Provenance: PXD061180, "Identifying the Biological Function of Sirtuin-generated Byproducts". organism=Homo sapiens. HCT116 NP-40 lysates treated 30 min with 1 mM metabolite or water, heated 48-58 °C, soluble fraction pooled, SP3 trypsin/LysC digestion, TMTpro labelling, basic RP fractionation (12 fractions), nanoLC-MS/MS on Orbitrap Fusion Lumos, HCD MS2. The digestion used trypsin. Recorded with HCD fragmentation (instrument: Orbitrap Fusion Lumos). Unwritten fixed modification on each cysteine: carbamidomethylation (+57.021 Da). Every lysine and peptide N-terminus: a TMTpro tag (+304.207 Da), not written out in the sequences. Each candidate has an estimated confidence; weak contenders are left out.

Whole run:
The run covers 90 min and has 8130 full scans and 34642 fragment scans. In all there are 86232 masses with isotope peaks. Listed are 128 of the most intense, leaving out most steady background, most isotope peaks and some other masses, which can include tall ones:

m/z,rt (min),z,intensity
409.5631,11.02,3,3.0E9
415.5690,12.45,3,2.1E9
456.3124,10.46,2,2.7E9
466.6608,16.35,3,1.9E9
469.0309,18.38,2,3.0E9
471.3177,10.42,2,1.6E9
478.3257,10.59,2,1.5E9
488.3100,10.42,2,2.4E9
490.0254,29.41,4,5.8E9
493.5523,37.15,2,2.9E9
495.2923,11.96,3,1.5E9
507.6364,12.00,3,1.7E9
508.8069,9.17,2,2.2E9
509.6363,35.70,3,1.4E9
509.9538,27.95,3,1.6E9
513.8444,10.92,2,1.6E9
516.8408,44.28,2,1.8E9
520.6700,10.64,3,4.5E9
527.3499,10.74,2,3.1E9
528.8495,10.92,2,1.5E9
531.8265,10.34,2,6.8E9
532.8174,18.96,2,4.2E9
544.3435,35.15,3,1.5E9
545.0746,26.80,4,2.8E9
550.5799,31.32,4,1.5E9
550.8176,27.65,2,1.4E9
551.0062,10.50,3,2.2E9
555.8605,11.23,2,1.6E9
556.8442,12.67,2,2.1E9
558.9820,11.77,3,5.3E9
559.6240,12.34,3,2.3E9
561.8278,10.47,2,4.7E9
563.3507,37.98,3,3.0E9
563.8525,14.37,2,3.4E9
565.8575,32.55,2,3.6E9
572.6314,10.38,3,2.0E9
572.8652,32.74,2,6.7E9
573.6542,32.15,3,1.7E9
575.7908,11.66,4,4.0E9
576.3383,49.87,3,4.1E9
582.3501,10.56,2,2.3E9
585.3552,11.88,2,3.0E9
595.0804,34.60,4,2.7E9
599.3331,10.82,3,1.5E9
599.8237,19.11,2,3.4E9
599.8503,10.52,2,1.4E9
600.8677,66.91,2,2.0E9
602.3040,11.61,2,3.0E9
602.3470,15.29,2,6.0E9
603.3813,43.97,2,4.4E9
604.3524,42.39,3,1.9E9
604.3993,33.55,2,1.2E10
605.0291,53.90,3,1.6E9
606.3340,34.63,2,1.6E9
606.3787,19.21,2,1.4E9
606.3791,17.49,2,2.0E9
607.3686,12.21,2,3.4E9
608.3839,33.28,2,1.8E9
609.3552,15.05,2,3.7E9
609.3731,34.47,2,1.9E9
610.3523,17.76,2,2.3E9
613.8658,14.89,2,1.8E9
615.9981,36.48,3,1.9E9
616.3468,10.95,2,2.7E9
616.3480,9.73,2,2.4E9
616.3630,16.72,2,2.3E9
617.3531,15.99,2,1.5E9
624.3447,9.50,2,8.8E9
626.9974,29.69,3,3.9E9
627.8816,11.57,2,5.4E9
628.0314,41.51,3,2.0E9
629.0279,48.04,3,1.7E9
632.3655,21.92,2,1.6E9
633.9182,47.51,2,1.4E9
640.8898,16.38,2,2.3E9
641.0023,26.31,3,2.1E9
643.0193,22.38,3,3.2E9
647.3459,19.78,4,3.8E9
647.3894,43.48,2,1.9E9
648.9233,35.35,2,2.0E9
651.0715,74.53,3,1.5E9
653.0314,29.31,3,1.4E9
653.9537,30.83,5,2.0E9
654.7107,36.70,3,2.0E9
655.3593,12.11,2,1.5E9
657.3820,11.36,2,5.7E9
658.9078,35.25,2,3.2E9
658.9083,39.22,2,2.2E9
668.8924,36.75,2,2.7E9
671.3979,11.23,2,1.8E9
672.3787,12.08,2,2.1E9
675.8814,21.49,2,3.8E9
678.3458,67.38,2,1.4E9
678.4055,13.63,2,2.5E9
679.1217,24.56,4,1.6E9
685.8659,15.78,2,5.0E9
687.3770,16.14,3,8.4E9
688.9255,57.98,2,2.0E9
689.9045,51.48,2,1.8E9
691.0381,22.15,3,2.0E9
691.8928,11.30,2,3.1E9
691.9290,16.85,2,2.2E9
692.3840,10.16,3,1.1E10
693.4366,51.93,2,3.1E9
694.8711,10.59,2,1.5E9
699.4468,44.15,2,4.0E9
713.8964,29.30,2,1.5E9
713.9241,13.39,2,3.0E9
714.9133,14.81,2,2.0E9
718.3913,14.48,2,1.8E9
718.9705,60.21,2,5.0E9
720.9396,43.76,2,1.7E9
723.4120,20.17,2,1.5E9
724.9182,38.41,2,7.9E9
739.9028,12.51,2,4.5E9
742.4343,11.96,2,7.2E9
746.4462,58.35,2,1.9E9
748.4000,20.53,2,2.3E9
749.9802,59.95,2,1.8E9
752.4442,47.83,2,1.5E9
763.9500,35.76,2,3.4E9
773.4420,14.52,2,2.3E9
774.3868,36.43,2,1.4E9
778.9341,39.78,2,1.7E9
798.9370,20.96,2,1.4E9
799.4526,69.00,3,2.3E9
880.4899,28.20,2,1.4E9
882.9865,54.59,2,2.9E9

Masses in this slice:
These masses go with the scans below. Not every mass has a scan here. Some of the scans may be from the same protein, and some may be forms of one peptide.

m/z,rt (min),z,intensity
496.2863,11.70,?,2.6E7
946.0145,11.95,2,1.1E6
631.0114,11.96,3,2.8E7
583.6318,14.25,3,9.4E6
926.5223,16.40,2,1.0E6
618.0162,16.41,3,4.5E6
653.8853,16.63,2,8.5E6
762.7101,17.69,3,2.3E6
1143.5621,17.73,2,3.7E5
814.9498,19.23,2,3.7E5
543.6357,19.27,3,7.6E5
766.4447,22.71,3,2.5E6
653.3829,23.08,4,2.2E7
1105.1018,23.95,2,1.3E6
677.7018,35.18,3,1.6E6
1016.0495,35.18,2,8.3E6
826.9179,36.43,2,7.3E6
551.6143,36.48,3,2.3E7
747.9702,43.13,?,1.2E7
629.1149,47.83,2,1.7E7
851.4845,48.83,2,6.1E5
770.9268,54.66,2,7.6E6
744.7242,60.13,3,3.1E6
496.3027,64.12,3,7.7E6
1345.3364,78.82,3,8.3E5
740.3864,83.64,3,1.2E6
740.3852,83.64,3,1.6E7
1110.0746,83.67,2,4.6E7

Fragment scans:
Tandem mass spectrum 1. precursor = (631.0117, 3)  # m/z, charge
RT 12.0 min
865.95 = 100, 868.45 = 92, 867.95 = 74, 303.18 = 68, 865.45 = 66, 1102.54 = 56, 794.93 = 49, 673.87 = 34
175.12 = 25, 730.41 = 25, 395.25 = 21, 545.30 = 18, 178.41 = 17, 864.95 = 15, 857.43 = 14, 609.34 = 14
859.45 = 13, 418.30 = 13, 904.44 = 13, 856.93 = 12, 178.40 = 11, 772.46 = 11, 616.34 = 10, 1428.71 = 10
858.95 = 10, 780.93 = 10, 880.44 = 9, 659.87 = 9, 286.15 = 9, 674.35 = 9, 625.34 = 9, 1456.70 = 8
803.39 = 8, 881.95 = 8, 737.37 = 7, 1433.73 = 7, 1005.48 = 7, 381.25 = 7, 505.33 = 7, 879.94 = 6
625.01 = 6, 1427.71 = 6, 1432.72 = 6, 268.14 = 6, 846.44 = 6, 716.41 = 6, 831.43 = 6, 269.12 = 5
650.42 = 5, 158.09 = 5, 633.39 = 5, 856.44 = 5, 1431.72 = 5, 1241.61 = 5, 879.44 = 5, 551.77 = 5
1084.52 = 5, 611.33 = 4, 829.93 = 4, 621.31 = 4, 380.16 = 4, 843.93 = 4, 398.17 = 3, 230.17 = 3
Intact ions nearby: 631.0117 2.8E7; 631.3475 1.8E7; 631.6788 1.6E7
Assigned peaks: 175.12: y1; 303.18: y2; 545.30: y4; 674.35: y5; 803.39: y6; 904.44: y7; 1005.48: y8; 1102.54: y9; 551.77: y9²⁺; 737.37: y12²⁺; 418.30: b1; 505.33: b2; 633.39: b3; 395.25: b4²⁺; 609.34: b8²⁺; 673.87: b9²⁺; 730.41: b10²⁺; 794.93: b11²⁺; 158.09: y1-NH3; 286.15: y2-NH3; 1084.52: y9-H2O; 1241.61: y10-NH3; 621.31: y10-NH3²⁺; 1456.70: y12-NH3; 772.46: b4-NH3; 625.01: precursor-H2O³⁺; 625.34: precursor-NH3³⁺
Best match: LSQRPTTEELEQR
Chance of being right: 99%

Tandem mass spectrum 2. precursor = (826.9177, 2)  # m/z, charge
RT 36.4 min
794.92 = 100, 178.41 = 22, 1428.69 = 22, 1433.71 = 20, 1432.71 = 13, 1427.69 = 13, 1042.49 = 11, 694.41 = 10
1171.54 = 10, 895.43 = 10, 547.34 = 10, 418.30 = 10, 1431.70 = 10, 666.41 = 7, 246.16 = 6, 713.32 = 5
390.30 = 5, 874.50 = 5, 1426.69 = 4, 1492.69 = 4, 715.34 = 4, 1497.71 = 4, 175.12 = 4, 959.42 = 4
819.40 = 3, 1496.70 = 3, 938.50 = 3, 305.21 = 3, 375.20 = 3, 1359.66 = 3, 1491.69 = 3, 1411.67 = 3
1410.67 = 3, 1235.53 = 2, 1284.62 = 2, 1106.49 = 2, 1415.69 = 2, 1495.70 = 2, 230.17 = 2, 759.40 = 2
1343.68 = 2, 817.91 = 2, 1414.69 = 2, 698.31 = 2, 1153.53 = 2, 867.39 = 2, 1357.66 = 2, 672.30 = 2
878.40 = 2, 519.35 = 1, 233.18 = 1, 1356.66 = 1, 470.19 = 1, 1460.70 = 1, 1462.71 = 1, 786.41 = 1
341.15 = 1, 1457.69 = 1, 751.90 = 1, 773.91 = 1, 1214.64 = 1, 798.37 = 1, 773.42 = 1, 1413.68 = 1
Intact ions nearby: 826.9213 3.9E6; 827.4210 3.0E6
Assigned peaks: 175.12: y1; 246.16: y2; 375.20: y3; 715.34: y6; 959.42: y8; 1106.49: y9; 1235.53: y10; 418.30: b1; 547.34: b2; 694.41: b3; 938.50: b5; 698.31: y6-NH3; 798.37: y7-CH4SO; 895.43: y8-CH4SO; 1042.49: y9-CH4SO; 1171.54: y10-CH4SO; 874.50: b5-CH4SO; 1214.64: b8-CH4SO; 1343.68: b9-CH4SO; 1460.70: b10-H2O; 390.30: a1; 519.35: a2; 666.41: a3; 794.92: precursor-CH4SO²⁺; 817.91: precursor-H2O²⁺; 305.21: intact tag
Best match: IEFPM[Oxidation]PNEEAR
Chance of being right: 99%

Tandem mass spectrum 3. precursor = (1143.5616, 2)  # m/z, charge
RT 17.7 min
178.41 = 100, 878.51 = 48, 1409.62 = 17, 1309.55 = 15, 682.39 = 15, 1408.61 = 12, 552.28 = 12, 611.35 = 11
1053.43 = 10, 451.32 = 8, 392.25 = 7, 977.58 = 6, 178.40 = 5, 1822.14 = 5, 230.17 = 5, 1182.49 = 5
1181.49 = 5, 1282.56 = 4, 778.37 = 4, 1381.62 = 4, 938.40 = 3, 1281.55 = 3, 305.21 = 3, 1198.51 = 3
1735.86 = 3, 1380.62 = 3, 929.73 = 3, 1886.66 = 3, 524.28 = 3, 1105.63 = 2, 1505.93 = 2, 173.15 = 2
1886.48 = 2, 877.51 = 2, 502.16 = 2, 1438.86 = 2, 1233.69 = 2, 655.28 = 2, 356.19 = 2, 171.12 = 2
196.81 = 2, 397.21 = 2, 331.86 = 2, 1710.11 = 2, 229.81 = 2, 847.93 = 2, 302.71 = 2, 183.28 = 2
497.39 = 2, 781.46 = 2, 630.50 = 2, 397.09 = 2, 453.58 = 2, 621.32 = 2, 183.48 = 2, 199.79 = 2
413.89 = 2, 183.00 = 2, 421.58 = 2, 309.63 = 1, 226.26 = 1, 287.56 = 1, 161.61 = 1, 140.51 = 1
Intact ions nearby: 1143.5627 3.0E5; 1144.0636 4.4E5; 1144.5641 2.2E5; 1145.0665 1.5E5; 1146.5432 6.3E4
Assigned peaks: 451.32: y1; 611.35: y2; 682.39: y3; 781.46: y4; 878.51: y5; 977.58: y6; 1105.63: y7; 1233.69: y8; 392.25: b1; 552.28: b2; 778.37: b4; 938.40: b5; 1053.43: b6; 1181.49: b7; 1309.55: b8; 1408.61: b9; 524.28: a2; 1281.55: a8; 1380.62: a9; 356.19: QQV internal; 502.16: PECD internal; 305.21: intact tag; 1182.49: b7 13C; 1282.56: a8 13C; 1381.62: a9 13C; 1409.62: b9 13C
Best match: SCPECDQQVPVACK
Chance of being right: 99%

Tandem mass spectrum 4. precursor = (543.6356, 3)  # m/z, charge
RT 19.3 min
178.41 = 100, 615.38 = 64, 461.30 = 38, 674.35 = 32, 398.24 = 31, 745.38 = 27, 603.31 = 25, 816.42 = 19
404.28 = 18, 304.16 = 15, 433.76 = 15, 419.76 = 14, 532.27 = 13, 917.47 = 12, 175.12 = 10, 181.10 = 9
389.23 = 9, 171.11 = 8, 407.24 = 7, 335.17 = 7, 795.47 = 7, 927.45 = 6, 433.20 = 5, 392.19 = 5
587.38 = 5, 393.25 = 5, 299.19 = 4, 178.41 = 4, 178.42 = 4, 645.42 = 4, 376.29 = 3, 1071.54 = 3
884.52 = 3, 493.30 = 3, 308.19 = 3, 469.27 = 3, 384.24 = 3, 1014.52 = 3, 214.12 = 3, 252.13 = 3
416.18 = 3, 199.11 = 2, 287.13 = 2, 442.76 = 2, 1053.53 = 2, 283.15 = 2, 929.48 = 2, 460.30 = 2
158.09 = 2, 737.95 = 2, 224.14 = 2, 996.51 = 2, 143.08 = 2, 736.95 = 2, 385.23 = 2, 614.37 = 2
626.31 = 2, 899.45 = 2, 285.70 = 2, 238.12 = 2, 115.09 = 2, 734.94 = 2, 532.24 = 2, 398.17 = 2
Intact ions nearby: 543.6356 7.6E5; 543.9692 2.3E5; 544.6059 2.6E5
Assigned peaks: 175.12: y1; 304.16: y2; 433.20: y3; 532.27: y4; 603.31: y5; 674.35: y6; 745.38: y7; 816.42: y8; 917.47: y9; 1014.52: y10; 1071.54: y11; 404.28: b1; 461.30: b2; 615.38: b4; 884.52: b7; 158.09: y1-NH3; 287.13: y2-NH3; 416.18: y3-NH3; 899.45: y9-H2O; 996.51: y10-H2O; 1053.53: y11-H2O; 795.47: b6-H2O; 376.29: a1; 587.38: a4; 115.09: AA-CO internal; 143.08: AA internal; 171.11: AV internal; 181.10: PT-H2O internal; 199.11: PT internal; 214.12: AAA internal; 252.13: PGP internal
Best match: VGPGPTAAAAVEER
Chance of being right: 99%

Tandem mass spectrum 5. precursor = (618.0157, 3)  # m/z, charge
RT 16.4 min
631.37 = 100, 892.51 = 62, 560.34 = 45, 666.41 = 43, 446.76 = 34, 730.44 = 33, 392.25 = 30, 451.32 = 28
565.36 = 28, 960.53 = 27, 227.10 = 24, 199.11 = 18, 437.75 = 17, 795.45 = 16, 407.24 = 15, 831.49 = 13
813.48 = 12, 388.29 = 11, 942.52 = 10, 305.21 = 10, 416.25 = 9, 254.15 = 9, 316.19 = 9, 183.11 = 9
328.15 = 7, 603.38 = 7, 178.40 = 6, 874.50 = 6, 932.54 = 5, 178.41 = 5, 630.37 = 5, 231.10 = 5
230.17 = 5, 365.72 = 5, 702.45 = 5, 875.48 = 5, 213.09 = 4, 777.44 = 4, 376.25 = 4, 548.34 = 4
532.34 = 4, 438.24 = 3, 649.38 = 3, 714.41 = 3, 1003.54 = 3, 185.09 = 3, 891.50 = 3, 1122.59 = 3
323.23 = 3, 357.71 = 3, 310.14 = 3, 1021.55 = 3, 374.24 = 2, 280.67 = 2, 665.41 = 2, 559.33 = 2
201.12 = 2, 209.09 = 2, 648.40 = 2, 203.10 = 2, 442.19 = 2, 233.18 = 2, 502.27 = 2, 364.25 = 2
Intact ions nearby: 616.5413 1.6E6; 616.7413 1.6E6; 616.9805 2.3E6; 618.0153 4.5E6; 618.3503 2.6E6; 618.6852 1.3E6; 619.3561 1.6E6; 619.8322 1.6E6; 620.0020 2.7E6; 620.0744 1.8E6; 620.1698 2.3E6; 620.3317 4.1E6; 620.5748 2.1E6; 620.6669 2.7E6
Assigned peaks: 451.32: y1; 565.36: y2; 666.41: y3; 795.45: y4; 892.51: y5; 446.76: y5²⁺; 1021.55: y6; 1122.59: y7; 392.25: b1; 560.34: b3; 631.37: b4; 730.44: b5; 831.49: b6; 960.53: b7; 548.34: y2-NH3; 648.40: y3-H2O; 649.38: y3-NH3; 777.44: y4-H2O; 874.50: y5-H2O; 875.48: y5-NH3; 437.75: y5-H2O²⁺; 438.24: y5-NH3²⁺; 1003.54: y6-H2O; 502.27: y6-H2O²⁺; 813.48: b6-H2O; 942.52: b7-H2O; 364.25: a1; 532.34: a3; 603.38: a4; 702.45: a5; 932.54: a7; 183.11: VT-H2O internal; 199.11: EP-CO internal; 201.12: VT internal; 203.10: TE-CO internal; 209.09: EP-H2O internal; 213.09: TE-H2O internal; 227.10: EP internal; 231.10: TE internal; 310.14: TEP-H2O internal; 328.15: TEP internal; 442.19: PETN internal; 305.21: intact tag
Best match: SPAAVTEPETNK
Chance of being right: 99%

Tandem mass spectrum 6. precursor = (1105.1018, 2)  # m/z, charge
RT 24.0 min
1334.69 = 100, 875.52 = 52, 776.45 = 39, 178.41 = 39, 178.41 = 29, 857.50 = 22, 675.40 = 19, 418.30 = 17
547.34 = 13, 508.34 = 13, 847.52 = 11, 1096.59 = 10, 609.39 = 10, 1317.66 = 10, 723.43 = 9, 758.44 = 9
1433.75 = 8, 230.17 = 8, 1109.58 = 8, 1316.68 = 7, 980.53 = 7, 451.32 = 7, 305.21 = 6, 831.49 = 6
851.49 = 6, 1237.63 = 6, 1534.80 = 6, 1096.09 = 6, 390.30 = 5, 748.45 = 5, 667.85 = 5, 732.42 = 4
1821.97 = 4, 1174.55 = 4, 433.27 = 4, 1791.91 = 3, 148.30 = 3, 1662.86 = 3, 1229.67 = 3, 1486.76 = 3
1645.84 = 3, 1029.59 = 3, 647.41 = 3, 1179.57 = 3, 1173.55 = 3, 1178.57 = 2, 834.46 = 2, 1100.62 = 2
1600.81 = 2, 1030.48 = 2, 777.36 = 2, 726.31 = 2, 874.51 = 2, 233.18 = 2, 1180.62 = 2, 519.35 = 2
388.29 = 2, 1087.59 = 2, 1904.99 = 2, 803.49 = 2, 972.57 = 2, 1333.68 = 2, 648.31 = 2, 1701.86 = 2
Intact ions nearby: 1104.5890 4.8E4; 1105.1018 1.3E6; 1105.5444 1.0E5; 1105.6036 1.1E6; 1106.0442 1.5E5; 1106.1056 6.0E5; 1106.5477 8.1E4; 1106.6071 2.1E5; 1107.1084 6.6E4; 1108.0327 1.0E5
Assigned peaks: 451.32: y1; 508.34: y2; 609.39: y3; 723.43: y4; 851.49: y5; 980.53: y6; 1109.58: y7; 1180.62: y8; 1237.63: y9; 1334.69: y10; 667.85: y10²⁺; 1433.75: y11; 1534.80: y12; 1662.86: y13; 1791.91: y14; 418.30: b1; 547.34: b2; 675.40: b3; 776.45: b4; 875.52: b5; 972.57: b6; 1029.59: b7; 1100.62: b8; 1229.67: b9; 1486.76: b11; 1600.81: b12; 1701.86: b13; 834.46: y5-NH3; 1316.68: y10-H2O; 1317.66: y10-NH3; 1645.84: y13-NH3; 758.44: b4-H2O; 857.50: b5-H2O; 390.30: a1; 519.35: a2; 647.41: a3; 748.45: a4; 847.52: a5; 1096.09: precursor-H2O²⁺; 1096.59: precursor-NH3²⁺; 305.21: intact tag
Best match: LEQTVPGAEEQNTGK
Chance of being right: 99%

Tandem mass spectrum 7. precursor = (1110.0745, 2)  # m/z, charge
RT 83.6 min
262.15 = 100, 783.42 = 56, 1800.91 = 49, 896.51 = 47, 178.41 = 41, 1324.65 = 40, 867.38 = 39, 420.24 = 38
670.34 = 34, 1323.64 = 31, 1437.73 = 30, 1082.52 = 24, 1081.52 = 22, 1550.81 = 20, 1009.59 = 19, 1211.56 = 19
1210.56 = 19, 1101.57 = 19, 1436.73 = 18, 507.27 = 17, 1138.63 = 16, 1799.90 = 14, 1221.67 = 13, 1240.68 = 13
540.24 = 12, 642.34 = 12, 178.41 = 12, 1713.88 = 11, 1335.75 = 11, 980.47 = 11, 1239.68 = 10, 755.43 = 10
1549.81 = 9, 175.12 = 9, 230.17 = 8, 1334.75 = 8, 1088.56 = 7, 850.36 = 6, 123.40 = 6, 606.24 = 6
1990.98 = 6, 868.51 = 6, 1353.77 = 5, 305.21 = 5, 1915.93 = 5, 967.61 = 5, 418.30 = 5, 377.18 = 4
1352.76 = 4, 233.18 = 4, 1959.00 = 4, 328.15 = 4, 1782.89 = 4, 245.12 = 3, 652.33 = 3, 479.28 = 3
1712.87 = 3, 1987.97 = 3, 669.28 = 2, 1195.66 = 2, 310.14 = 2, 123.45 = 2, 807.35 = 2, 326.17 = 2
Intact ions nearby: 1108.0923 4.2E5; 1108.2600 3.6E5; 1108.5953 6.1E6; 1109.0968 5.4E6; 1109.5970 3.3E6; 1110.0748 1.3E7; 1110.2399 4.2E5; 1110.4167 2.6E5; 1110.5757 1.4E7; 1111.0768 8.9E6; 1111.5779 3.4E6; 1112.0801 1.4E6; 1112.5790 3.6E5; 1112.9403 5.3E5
Assigned peaks: 175.12: y1; 262.15: y2; 377.18: y3; 540.24: y4; 669.28: y5; 867.38: y7; 980.47: y8; 1081.52: y9; 1210.56: y10; 1323.64: y11; 1436.73: y12; 1549.81: y13; 1712.87: y14; 1799.90: y15; 420.24: b1; 507.27: b2; 670.34: b3; 783.42: b4; 896.51: b5; 1009.59: b6; 1138.63: b7; 1239.68: b8; 1352.76: b9; 245.12: y2-NH3; 850.36: y7-NH3; 1782.89: y15-NH3; 652.33: b3-H2O; 1221.67: b8-H2O; 1334.75: b9-H2O; 479.28: a2; 642.34: a3; 755.43: a4; 868.51: a5; 1101.57: precursor-NH3²⁺; 310.14: PTE-H2O internal; 328.15: PTE internal; 606.24: PTEYD internal; 305.21: intact tag; 1082.52: y9 13C; 1211.56: y10 13C; 1240.68: b8 13C; 1324.65: y11 13C; 1335.75: b9-H2O 13C; 1353.77: b9 13C; 1437.73: y12 13C
Best match: DSYLILETLPTEYDSR
Chance of being right: 99%

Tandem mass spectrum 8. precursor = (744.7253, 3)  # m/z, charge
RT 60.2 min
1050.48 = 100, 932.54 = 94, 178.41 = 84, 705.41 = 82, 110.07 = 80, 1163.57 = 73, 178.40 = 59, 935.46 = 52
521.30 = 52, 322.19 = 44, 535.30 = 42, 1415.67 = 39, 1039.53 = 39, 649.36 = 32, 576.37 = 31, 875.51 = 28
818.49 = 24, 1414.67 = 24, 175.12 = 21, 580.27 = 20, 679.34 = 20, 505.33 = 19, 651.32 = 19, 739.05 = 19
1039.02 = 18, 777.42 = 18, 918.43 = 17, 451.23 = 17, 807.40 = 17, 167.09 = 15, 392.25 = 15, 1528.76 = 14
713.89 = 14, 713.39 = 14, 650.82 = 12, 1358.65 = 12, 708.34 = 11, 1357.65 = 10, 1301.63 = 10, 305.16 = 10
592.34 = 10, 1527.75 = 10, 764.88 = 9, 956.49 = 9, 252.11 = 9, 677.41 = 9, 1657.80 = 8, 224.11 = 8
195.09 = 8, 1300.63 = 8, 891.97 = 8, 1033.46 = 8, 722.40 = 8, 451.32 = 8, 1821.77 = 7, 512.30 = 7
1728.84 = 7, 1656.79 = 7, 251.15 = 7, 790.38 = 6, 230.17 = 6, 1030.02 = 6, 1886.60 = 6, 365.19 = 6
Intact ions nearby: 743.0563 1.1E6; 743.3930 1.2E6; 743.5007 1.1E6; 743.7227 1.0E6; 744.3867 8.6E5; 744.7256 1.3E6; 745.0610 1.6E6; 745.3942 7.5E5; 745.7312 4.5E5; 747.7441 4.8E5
Assigned peaks: 175.12: y1; 322.19: y2; 451.23: y3; 580.27: y4; 679.34: y5; 807.40: y6; 935.46: y7; 1050.48: y8; 1163.57: y9; 1300.63: y10; 650.82: y10²⁺; 1357.65: y11; 1414.67: y12; 1527.75: y13; 1656.79: y14; 392.25: b1; 505.33: b2; 576.37: b3; 705.41: b4; 818.49: b5; 875.51: b6; 932.54: b7; 535.30: b8²⁺; 649.36: b10²⁺; 713.39: b11²⁺; 777.42: b12²⁺; 305.16: y2-NH3; 790.38: y6-NH3; 918.43: y7-NH3; 1033.46: y8-NH3; 677.41: a4; 739.05: precursor-NH3³⁺; 167.09: GH-CO internal; 195.09: GH internal; 251.15: HL internal; 252.11: GGH internal; 365.19: LGGH internal; 110.07: imm. H; 651.32: y10²⁺ 13C; 713.89: b11²⁺ 13C; 1301.63: y10 13C; 1358.65: y11 13C; 1415.67: y12 13C; 1528.76: y13 13C; 1657.80: y14 13C
Best match: SLAELGGHLDQQVEEFR
Chance of being right: 99%

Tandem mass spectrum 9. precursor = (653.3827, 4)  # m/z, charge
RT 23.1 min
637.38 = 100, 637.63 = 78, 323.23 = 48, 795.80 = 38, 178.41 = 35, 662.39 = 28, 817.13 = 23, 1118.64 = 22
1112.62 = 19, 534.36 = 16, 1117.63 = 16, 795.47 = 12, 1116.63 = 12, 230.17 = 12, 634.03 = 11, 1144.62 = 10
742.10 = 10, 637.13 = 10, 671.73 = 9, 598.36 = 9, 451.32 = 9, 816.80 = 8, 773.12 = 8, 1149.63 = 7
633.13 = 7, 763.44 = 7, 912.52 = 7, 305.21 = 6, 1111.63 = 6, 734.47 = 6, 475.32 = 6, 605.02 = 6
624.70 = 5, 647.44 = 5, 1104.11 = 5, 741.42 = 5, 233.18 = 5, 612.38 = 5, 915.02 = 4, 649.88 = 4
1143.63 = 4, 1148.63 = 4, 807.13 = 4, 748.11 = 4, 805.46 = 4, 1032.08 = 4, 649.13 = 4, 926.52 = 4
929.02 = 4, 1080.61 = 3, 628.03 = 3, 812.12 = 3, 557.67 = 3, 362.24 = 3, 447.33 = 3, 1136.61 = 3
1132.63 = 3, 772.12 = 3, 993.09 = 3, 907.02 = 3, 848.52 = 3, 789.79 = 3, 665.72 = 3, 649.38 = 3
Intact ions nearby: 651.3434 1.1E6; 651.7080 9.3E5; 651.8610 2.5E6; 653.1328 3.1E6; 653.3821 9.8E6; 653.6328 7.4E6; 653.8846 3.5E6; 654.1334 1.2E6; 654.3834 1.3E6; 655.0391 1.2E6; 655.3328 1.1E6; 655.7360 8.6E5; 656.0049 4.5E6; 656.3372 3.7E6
Assigned peaks: no ion series assigned
Best match: none found

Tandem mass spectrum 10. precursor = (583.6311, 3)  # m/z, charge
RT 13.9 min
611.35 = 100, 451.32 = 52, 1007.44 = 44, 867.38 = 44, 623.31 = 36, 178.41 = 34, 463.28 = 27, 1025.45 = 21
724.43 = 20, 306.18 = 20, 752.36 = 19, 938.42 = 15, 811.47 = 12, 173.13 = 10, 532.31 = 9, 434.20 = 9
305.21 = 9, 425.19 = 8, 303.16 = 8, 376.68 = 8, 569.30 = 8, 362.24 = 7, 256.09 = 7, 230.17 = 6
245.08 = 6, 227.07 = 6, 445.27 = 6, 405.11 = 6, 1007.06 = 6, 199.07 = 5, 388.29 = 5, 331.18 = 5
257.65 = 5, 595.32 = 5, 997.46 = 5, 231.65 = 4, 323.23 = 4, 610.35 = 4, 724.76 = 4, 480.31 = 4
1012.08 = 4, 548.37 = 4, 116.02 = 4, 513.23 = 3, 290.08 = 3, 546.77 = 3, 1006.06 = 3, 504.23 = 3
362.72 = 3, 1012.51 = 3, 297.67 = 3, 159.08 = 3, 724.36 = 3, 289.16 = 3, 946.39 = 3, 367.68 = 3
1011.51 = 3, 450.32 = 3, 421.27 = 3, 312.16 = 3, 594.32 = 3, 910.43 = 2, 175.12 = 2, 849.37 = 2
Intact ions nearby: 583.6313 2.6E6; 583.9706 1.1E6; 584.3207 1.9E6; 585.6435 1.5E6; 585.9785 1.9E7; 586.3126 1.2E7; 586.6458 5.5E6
Assigned peaks: 451.32: y1; 611.35: y2; 306.18: y2²⁺; 724.43: y3; 362.72: y3²⁺; 811.47: y4; 362.24: b1; 463.28: b2; 623.31: b3; 752.36: b4; 867.38: b5; 938.42: b6; 1025.45: b7; 594.32: y2-NH3; 297.67: y2-NH3²⁺; 445.27: b2-H2O; 849.37: b5-H2O; 1007.44: b7-H2O; 595.32: a3; 724.36: a4; 910.43: a6; 997.46: a7; 159.08: AS internal; 227.07: ED-H2O internal; 245.08: ED internal; 290.08: CE internal; 405.11: CED internal; 305.21: intact tag
Best match: GTCEDASLCK
Chance of being right: 99%

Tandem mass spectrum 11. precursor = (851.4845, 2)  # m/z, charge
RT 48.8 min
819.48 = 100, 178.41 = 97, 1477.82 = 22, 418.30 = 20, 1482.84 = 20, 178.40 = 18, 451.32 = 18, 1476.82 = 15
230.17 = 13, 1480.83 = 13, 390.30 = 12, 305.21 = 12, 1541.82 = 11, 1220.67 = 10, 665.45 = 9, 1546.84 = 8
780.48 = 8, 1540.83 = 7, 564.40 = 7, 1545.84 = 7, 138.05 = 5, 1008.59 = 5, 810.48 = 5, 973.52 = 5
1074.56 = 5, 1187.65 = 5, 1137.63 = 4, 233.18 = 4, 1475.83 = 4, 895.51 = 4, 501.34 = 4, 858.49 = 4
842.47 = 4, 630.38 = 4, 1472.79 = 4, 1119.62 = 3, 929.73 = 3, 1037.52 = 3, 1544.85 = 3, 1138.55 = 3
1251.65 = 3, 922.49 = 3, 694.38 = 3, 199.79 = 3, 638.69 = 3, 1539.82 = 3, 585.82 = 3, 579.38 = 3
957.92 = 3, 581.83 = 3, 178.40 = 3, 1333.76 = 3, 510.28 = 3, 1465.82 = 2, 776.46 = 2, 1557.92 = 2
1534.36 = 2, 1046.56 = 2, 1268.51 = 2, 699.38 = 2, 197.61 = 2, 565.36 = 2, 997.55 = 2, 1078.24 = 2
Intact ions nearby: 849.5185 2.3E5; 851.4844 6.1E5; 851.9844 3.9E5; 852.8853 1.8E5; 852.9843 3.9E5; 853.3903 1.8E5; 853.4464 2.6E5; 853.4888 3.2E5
Assigned peaks: 451.32: y1; 564.40: y2; 665.45: y3; 780.48: y4; 895.51: y5; 1008.59: y6; 1137.63: y7; 418.30: b1; 694.38: b3; 922.49: b5; 1037.52: b6; 1138.55: b7; 1251.65: b8; 1119.62: y7-H2O; 1220.67: y8-CH4SO; 501.34: b2-CH4SO; 630.38: b3-CH4SO; 858.49: b5-CH4SO; 973.52: b6-CH4SO; 1074.56: b7-CH4SO; 1187.65: b8-CH4SO; 390.30: a1; 819.48: precursor-CH4SO²⁺; 842.47: precursor-H2O²⁺; 305.21: intact tag
Best match: IM[Oxidation]ELDDTLK
Chance of being right: 99%

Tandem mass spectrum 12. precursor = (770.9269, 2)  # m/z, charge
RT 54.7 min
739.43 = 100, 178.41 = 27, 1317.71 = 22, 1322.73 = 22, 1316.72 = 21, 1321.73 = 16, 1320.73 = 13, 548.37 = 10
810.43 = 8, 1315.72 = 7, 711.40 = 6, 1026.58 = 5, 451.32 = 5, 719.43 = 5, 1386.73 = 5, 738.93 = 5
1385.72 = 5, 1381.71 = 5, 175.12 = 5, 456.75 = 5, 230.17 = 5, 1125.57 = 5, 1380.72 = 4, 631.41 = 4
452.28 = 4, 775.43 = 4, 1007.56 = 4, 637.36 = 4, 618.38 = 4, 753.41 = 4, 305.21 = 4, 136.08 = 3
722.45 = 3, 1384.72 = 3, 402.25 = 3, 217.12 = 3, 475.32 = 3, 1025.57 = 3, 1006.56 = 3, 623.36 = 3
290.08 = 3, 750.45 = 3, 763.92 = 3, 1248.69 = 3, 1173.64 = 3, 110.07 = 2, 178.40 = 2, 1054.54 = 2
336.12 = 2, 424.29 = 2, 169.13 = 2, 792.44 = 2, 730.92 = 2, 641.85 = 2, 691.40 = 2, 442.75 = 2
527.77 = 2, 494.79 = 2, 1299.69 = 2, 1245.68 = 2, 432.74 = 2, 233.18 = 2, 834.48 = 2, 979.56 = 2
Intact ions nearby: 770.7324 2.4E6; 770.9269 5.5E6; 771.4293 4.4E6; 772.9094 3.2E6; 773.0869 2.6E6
Assigned peaks: 175.12: y1; 402.25: y3; 452.28: b1; 637.36: b3; 750.45: b4; 1025.57: y9-CH4SO; 424.29: a1; 722.45: a4; 738.93: precursor-CH4SO²⁺; 305.21: intact tag
Best match: FGQIM[Oxidation]IENLR
Chance of being right: 90%

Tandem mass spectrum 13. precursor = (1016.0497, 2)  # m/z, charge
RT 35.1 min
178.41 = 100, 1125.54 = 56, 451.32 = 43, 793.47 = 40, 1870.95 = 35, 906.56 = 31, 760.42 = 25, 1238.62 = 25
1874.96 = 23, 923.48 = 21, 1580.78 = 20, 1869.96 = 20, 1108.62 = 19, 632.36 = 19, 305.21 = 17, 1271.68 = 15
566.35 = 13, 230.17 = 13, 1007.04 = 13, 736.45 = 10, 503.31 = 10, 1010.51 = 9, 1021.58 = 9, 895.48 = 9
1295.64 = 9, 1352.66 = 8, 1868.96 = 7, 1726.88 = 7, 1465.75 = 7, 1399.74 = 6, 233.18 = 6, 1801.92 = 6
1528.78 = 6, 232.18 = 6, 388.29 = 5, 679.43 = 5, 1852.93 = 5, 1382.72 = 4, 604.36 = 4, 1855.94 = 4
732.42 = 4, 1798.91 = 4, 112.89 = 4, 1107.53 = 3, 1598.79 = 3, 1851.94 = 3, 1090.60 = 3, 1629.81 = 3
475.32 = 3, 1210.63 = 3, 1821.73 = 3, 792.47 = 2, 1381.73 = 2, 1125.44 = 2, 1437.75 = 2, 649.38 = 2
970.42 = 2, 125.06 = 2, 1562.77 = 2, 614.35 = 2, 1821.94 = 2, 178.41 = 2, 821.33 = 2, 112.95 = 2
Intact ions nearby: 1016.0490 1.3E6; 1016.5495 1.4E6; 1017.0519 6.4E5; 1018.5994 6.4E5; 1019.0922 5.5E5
Assigned peaks: 451.32: y1; 566.35: y2; 679.43: y3; 736.45: y4; 793.47: y5; 906.56: y6; 1021.58: y7; 1108.62: y8; 1271.68: y9; 1399.74: y10; 1528.78: y11; 503.31: b2; 632.36: b3; 760.42: b4; 923.48: b5; 1010.51: b6; 1125.54: b7; 1238.62: b8; 1295.64: b9; 1352.66: b10; 1465.75: b11; 1580.78: b12; 1090.60: y8-H2O; 1381.73: y10-H2O; 1382.72: y10-NH3; 614.35: b3-H2O; 1107.53: b7-H2O; 1562.77: b12-H2O; 475.32: a2; 604.36: a3; 732.42: a4; 895.48: a5; 1210.63: a8; 1437.75: a11; 1007.04: precursor-H2O²⁺; 305.21: intact tag
Best match: PTEQYSDIGGLDK
Chance of being right: 99%

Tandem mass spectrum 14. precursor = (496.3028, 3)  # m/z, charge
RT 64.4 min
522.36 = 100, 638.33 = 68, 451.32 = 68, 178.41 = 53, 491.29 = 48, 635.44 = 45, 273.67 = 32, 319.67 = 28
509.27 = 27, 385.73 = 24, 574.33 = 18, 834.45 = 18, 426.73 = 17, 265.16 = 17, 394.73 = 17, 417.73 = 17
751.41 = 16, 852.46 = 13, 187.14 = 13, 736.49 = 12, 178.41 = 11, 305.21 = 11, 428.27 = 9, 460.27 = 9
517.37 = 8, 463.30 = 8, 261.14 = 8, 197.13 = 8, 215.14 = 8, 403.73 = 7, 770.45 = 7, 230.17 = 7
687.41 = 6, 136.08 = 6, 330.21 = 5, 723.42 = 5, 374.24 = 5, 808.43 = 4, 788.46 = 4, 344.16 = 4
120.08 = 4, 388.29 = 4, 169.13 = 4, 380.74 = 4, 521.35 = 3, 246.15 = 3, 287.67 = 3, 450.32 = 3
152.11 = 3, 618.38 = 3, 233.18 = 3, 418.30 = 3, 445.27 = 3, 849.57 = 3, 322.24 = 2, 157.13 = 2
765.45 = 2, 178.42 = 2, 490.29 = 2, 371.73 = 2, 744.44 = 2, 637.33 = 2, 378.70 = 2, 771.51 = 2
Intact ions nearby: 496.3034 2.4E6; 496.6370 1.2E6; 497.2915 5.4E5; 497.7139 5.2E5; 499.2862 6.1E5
Assigned peaks: 451.32: y1; 522.36: y2; 635.44: y3; 736.49: y4; 849.57: y5; 491.29: b1; 638.33: b2; 751.41: b3; 852.46: b4; 574.33: b2-CH4SO; 687.41: b3-CH4SO; 788.46: b4-CH4SO; 834.45: b4-H2O; 463.30: a1; 723.42: a3; 187.14: LT-CO internal; 197.13: LT-H2O internal; 215.14: LT internal; 305.21: intact tag
Best match: WM[Oxidation]LTLAK
Chance of being right: 99%

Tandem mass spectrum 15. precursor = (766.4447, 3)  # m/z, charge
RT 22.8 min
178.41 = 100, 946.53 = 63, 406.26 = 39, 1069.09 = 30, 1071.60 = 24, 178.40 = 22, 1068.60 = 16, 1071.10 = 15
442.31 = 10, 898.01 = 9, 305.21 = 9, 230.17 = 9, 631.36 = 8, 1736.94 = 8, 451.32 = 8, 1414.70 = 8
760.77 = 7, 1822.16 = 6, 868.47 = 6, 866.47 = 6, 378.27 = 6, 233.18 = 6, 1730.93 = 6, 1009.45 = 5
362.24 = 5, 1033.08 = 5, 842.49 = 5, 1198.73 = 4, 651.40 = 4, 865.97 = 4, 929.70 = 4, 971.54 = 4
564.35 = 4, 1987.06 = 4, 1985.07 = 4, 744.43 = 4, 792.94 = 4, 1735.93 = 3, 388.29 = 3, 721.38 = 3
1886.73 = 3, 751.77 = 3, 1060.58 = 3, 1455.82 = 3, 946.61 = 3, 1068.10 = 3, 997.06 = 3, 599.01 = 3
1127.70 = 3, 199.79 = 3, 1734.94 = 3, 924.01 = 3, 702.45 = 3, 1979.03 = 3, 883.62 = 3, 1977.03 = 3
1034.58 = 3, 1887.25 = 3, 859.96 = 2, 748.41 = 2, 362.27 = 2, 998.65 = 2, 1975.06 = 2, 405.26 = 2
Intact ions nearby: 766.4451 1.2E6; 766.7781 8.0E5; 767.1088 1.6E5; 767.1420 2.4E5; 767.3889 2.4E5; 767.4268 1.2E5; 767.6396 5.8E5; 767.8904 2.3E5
Assigned peaks: 451.32: y1; 883.62: y2; 442.31: y2²⁺; 998.65: y3; 1127.70: y4; 564.35: y4²⁺; 1198.73: y5; 1455.82: y7; 792.94: y8²⁺; 898.01: y10²⁺; 599.01: y10³⁺; 946.53: y11²⁺; 631.36: y11³⁺; 406.26: b1; 842.49: b5; 971.54: b6; 1414.70: b10; 924.01: b11²⁺; 378.27: a1; 760.77: precursor-NH3³⁺; 305.21: intact tag
Best match: TPPLEEQAEDKK
Chance of being right: 99%

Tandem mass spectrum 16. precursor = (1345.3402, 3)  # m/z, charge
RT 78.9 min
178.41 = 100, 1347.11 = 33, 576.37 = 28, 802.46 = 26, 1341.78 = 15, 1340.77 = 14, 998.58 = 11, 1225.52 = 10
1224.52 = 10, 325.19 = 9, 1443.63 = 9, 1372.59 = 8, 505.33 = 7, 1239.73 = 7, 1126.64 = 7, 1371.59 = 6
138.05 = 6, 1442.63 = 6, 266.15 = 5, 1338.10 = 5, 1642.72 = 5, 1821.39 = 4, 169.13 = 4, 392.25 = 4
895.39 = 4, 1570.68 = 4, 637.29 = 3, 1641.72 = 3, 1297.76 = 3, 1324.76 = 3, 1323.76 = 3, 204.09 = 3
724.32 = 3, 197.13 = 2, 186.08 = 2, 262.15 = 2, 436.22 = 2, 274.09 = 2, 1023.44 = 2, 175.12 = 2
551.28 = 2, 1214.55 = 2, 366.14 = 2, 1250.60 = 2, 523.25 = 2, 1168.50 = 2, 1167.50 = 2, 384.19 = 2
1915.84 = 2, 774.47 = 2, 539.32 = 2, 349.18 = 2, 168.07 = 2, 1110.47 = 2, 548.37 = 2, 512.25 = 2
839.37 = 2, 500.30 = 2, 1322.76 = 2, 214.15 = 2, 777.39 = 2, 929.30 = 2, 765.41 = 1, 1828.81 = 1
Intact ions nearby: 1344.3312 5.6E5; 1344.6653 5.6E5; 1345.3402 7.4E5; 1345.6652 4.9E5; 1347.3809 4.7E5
Assigned peaks: 175.12: y1; 262.15: y2; 349.18: y3; 436.22: y4; 523.25: y5; 637.29: y6; 724.32: y7; 895.39: y9; 1023.44: y10; 1110.47: y11; 1167.50: y12; 1224.52: y13; 1371.59: y14; 1442.63: y15; 1570.68: y16; 1641.72: y17; 392.25: b1; 505.33: b2; 576.37: b3; 802.46: b5; 998.58: b7; 1126.64: b8; 1239.73: b9; 1340.77: b10; 1322.76: b10-H2O; 548.37: a3; 774.47: a5; 266.15: PPA internal; 325.19: PVQ internal; 384.19: PSAQ internal; 512.25: PSAQQ internal; 539.32: PVQIT internal; 551.28: PEPVQ internal; 1168.50: y12 13C; 1225.52: y13 13C; 1323.76: b10-H2O 13C; 1324.76: b10-H2O 13C2; 1341.78: b10 13C; 1372.59: y14 13C; 1443.63: y15 13C; 1642.72: y17 13C
Best match: SLAPEPVQITPPAPSAQQSWAQAFGGSQGNSNSSSSR selected as M+3
Chance of being right: 98%

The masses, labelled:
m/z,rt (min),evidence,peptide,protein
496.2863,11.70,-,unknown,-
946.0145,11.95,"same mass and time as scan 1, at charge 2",LSQRPTTEELEQR,PHACTR2
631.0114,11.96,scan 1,LSQRPTTEELEQR,PHACTR2
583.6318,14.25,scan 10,GTCEDASLCK,LCMT1
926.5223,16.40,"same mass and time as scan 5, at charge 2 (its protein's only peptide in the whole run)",SPAAVTEPETNK,KATNA1 (rests on one peptide)
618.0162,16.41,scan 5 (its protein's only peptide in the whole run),SPAAVTEPETNK,KATNA1 (rests on one peptide)
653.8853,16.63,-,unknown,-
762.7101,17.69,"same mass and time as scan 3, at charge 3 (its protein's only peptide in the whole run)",SCPECDQQVPVACK,C16orf87 (rests on one peptide)
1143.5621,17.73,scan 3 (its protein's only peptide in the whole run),SCPECDQQVPVACK,C16orf87 (rests on one peptide)
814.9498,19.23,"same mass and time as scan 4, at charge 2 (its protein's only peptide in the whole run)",VGPGPTAAAAVEER,CKAP2L (rests on one peptide)
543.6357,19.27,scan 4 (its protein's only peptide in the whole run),VGPGPTAAAAVEER,CKAP2L (rests on one peptide)
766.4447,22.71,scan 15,TPPLEEQAEDKK,PHACTR2
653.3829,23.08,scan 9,unknown,-
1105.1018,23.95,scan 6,LEQTVPGAEEQNTGK,PHACTR2
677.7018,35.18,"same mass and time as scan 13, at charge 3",PTEQYSDIGGLDK,PSMC3
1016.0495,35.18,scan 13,PTEQYSDIGGLDK,PSMC3
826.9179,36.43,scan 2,IEFPM[Oxidation]PNEEAR,PSMC3
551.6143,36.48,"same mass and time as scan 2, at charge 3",IEFPM[Oxidation]PNEEAR,PSMC3
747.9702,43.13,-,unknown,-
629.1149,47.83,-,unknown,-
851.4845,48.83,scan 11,IM[Oxidation]ELDDTLK,PPP2CB (or a close relative)
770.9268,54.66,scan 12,FGQIM[Oxidation]IENLR,LCMT1
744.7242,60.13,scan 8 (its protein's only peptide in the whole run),SLAELGGHLDQQVEEFR,APOA4 (rests on one peptide)
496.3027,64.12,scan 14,WM[Oxidation]LTLAK,CNP
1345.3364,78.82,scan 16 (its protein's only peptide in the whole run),SLAPEPVQITPPAPSAQQSWAQAFGGSQGNSNSSSSR selected as M+3,BLTP3A (rests on one peptide)
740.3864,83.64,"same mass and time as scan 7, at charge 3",DSYLILETLPTEYDSR,PSMC3
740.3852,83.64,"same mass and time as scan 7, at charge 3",DSYLILETLPTEYDSR,PSMC3
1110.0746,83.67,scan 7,DSYLILETLPTEYDSR,PSMC3

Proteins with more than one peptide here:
- Scans 1, 6 and 15: 3 peptides of Phosphatase and actin regulator 2 (PHACTR2, O75167). These scans cover residues 129-140, 305-319 and 521-533 of its 634 residues.
- Scans 2, 7 and 13: 3 peptides of 26S proteasome regulatory subunit 6A (PSMC3, P17980). These scans cover residues 156-171, 181-193 and 352-362 of its 439 residues.
- Scans 10 and 12: 2 peptides of Leucine carboxyl methyltransferase 1 (LCMT1, Q9UIC8). These scans cover residues 28-37 and 237-246 of its 334 residues.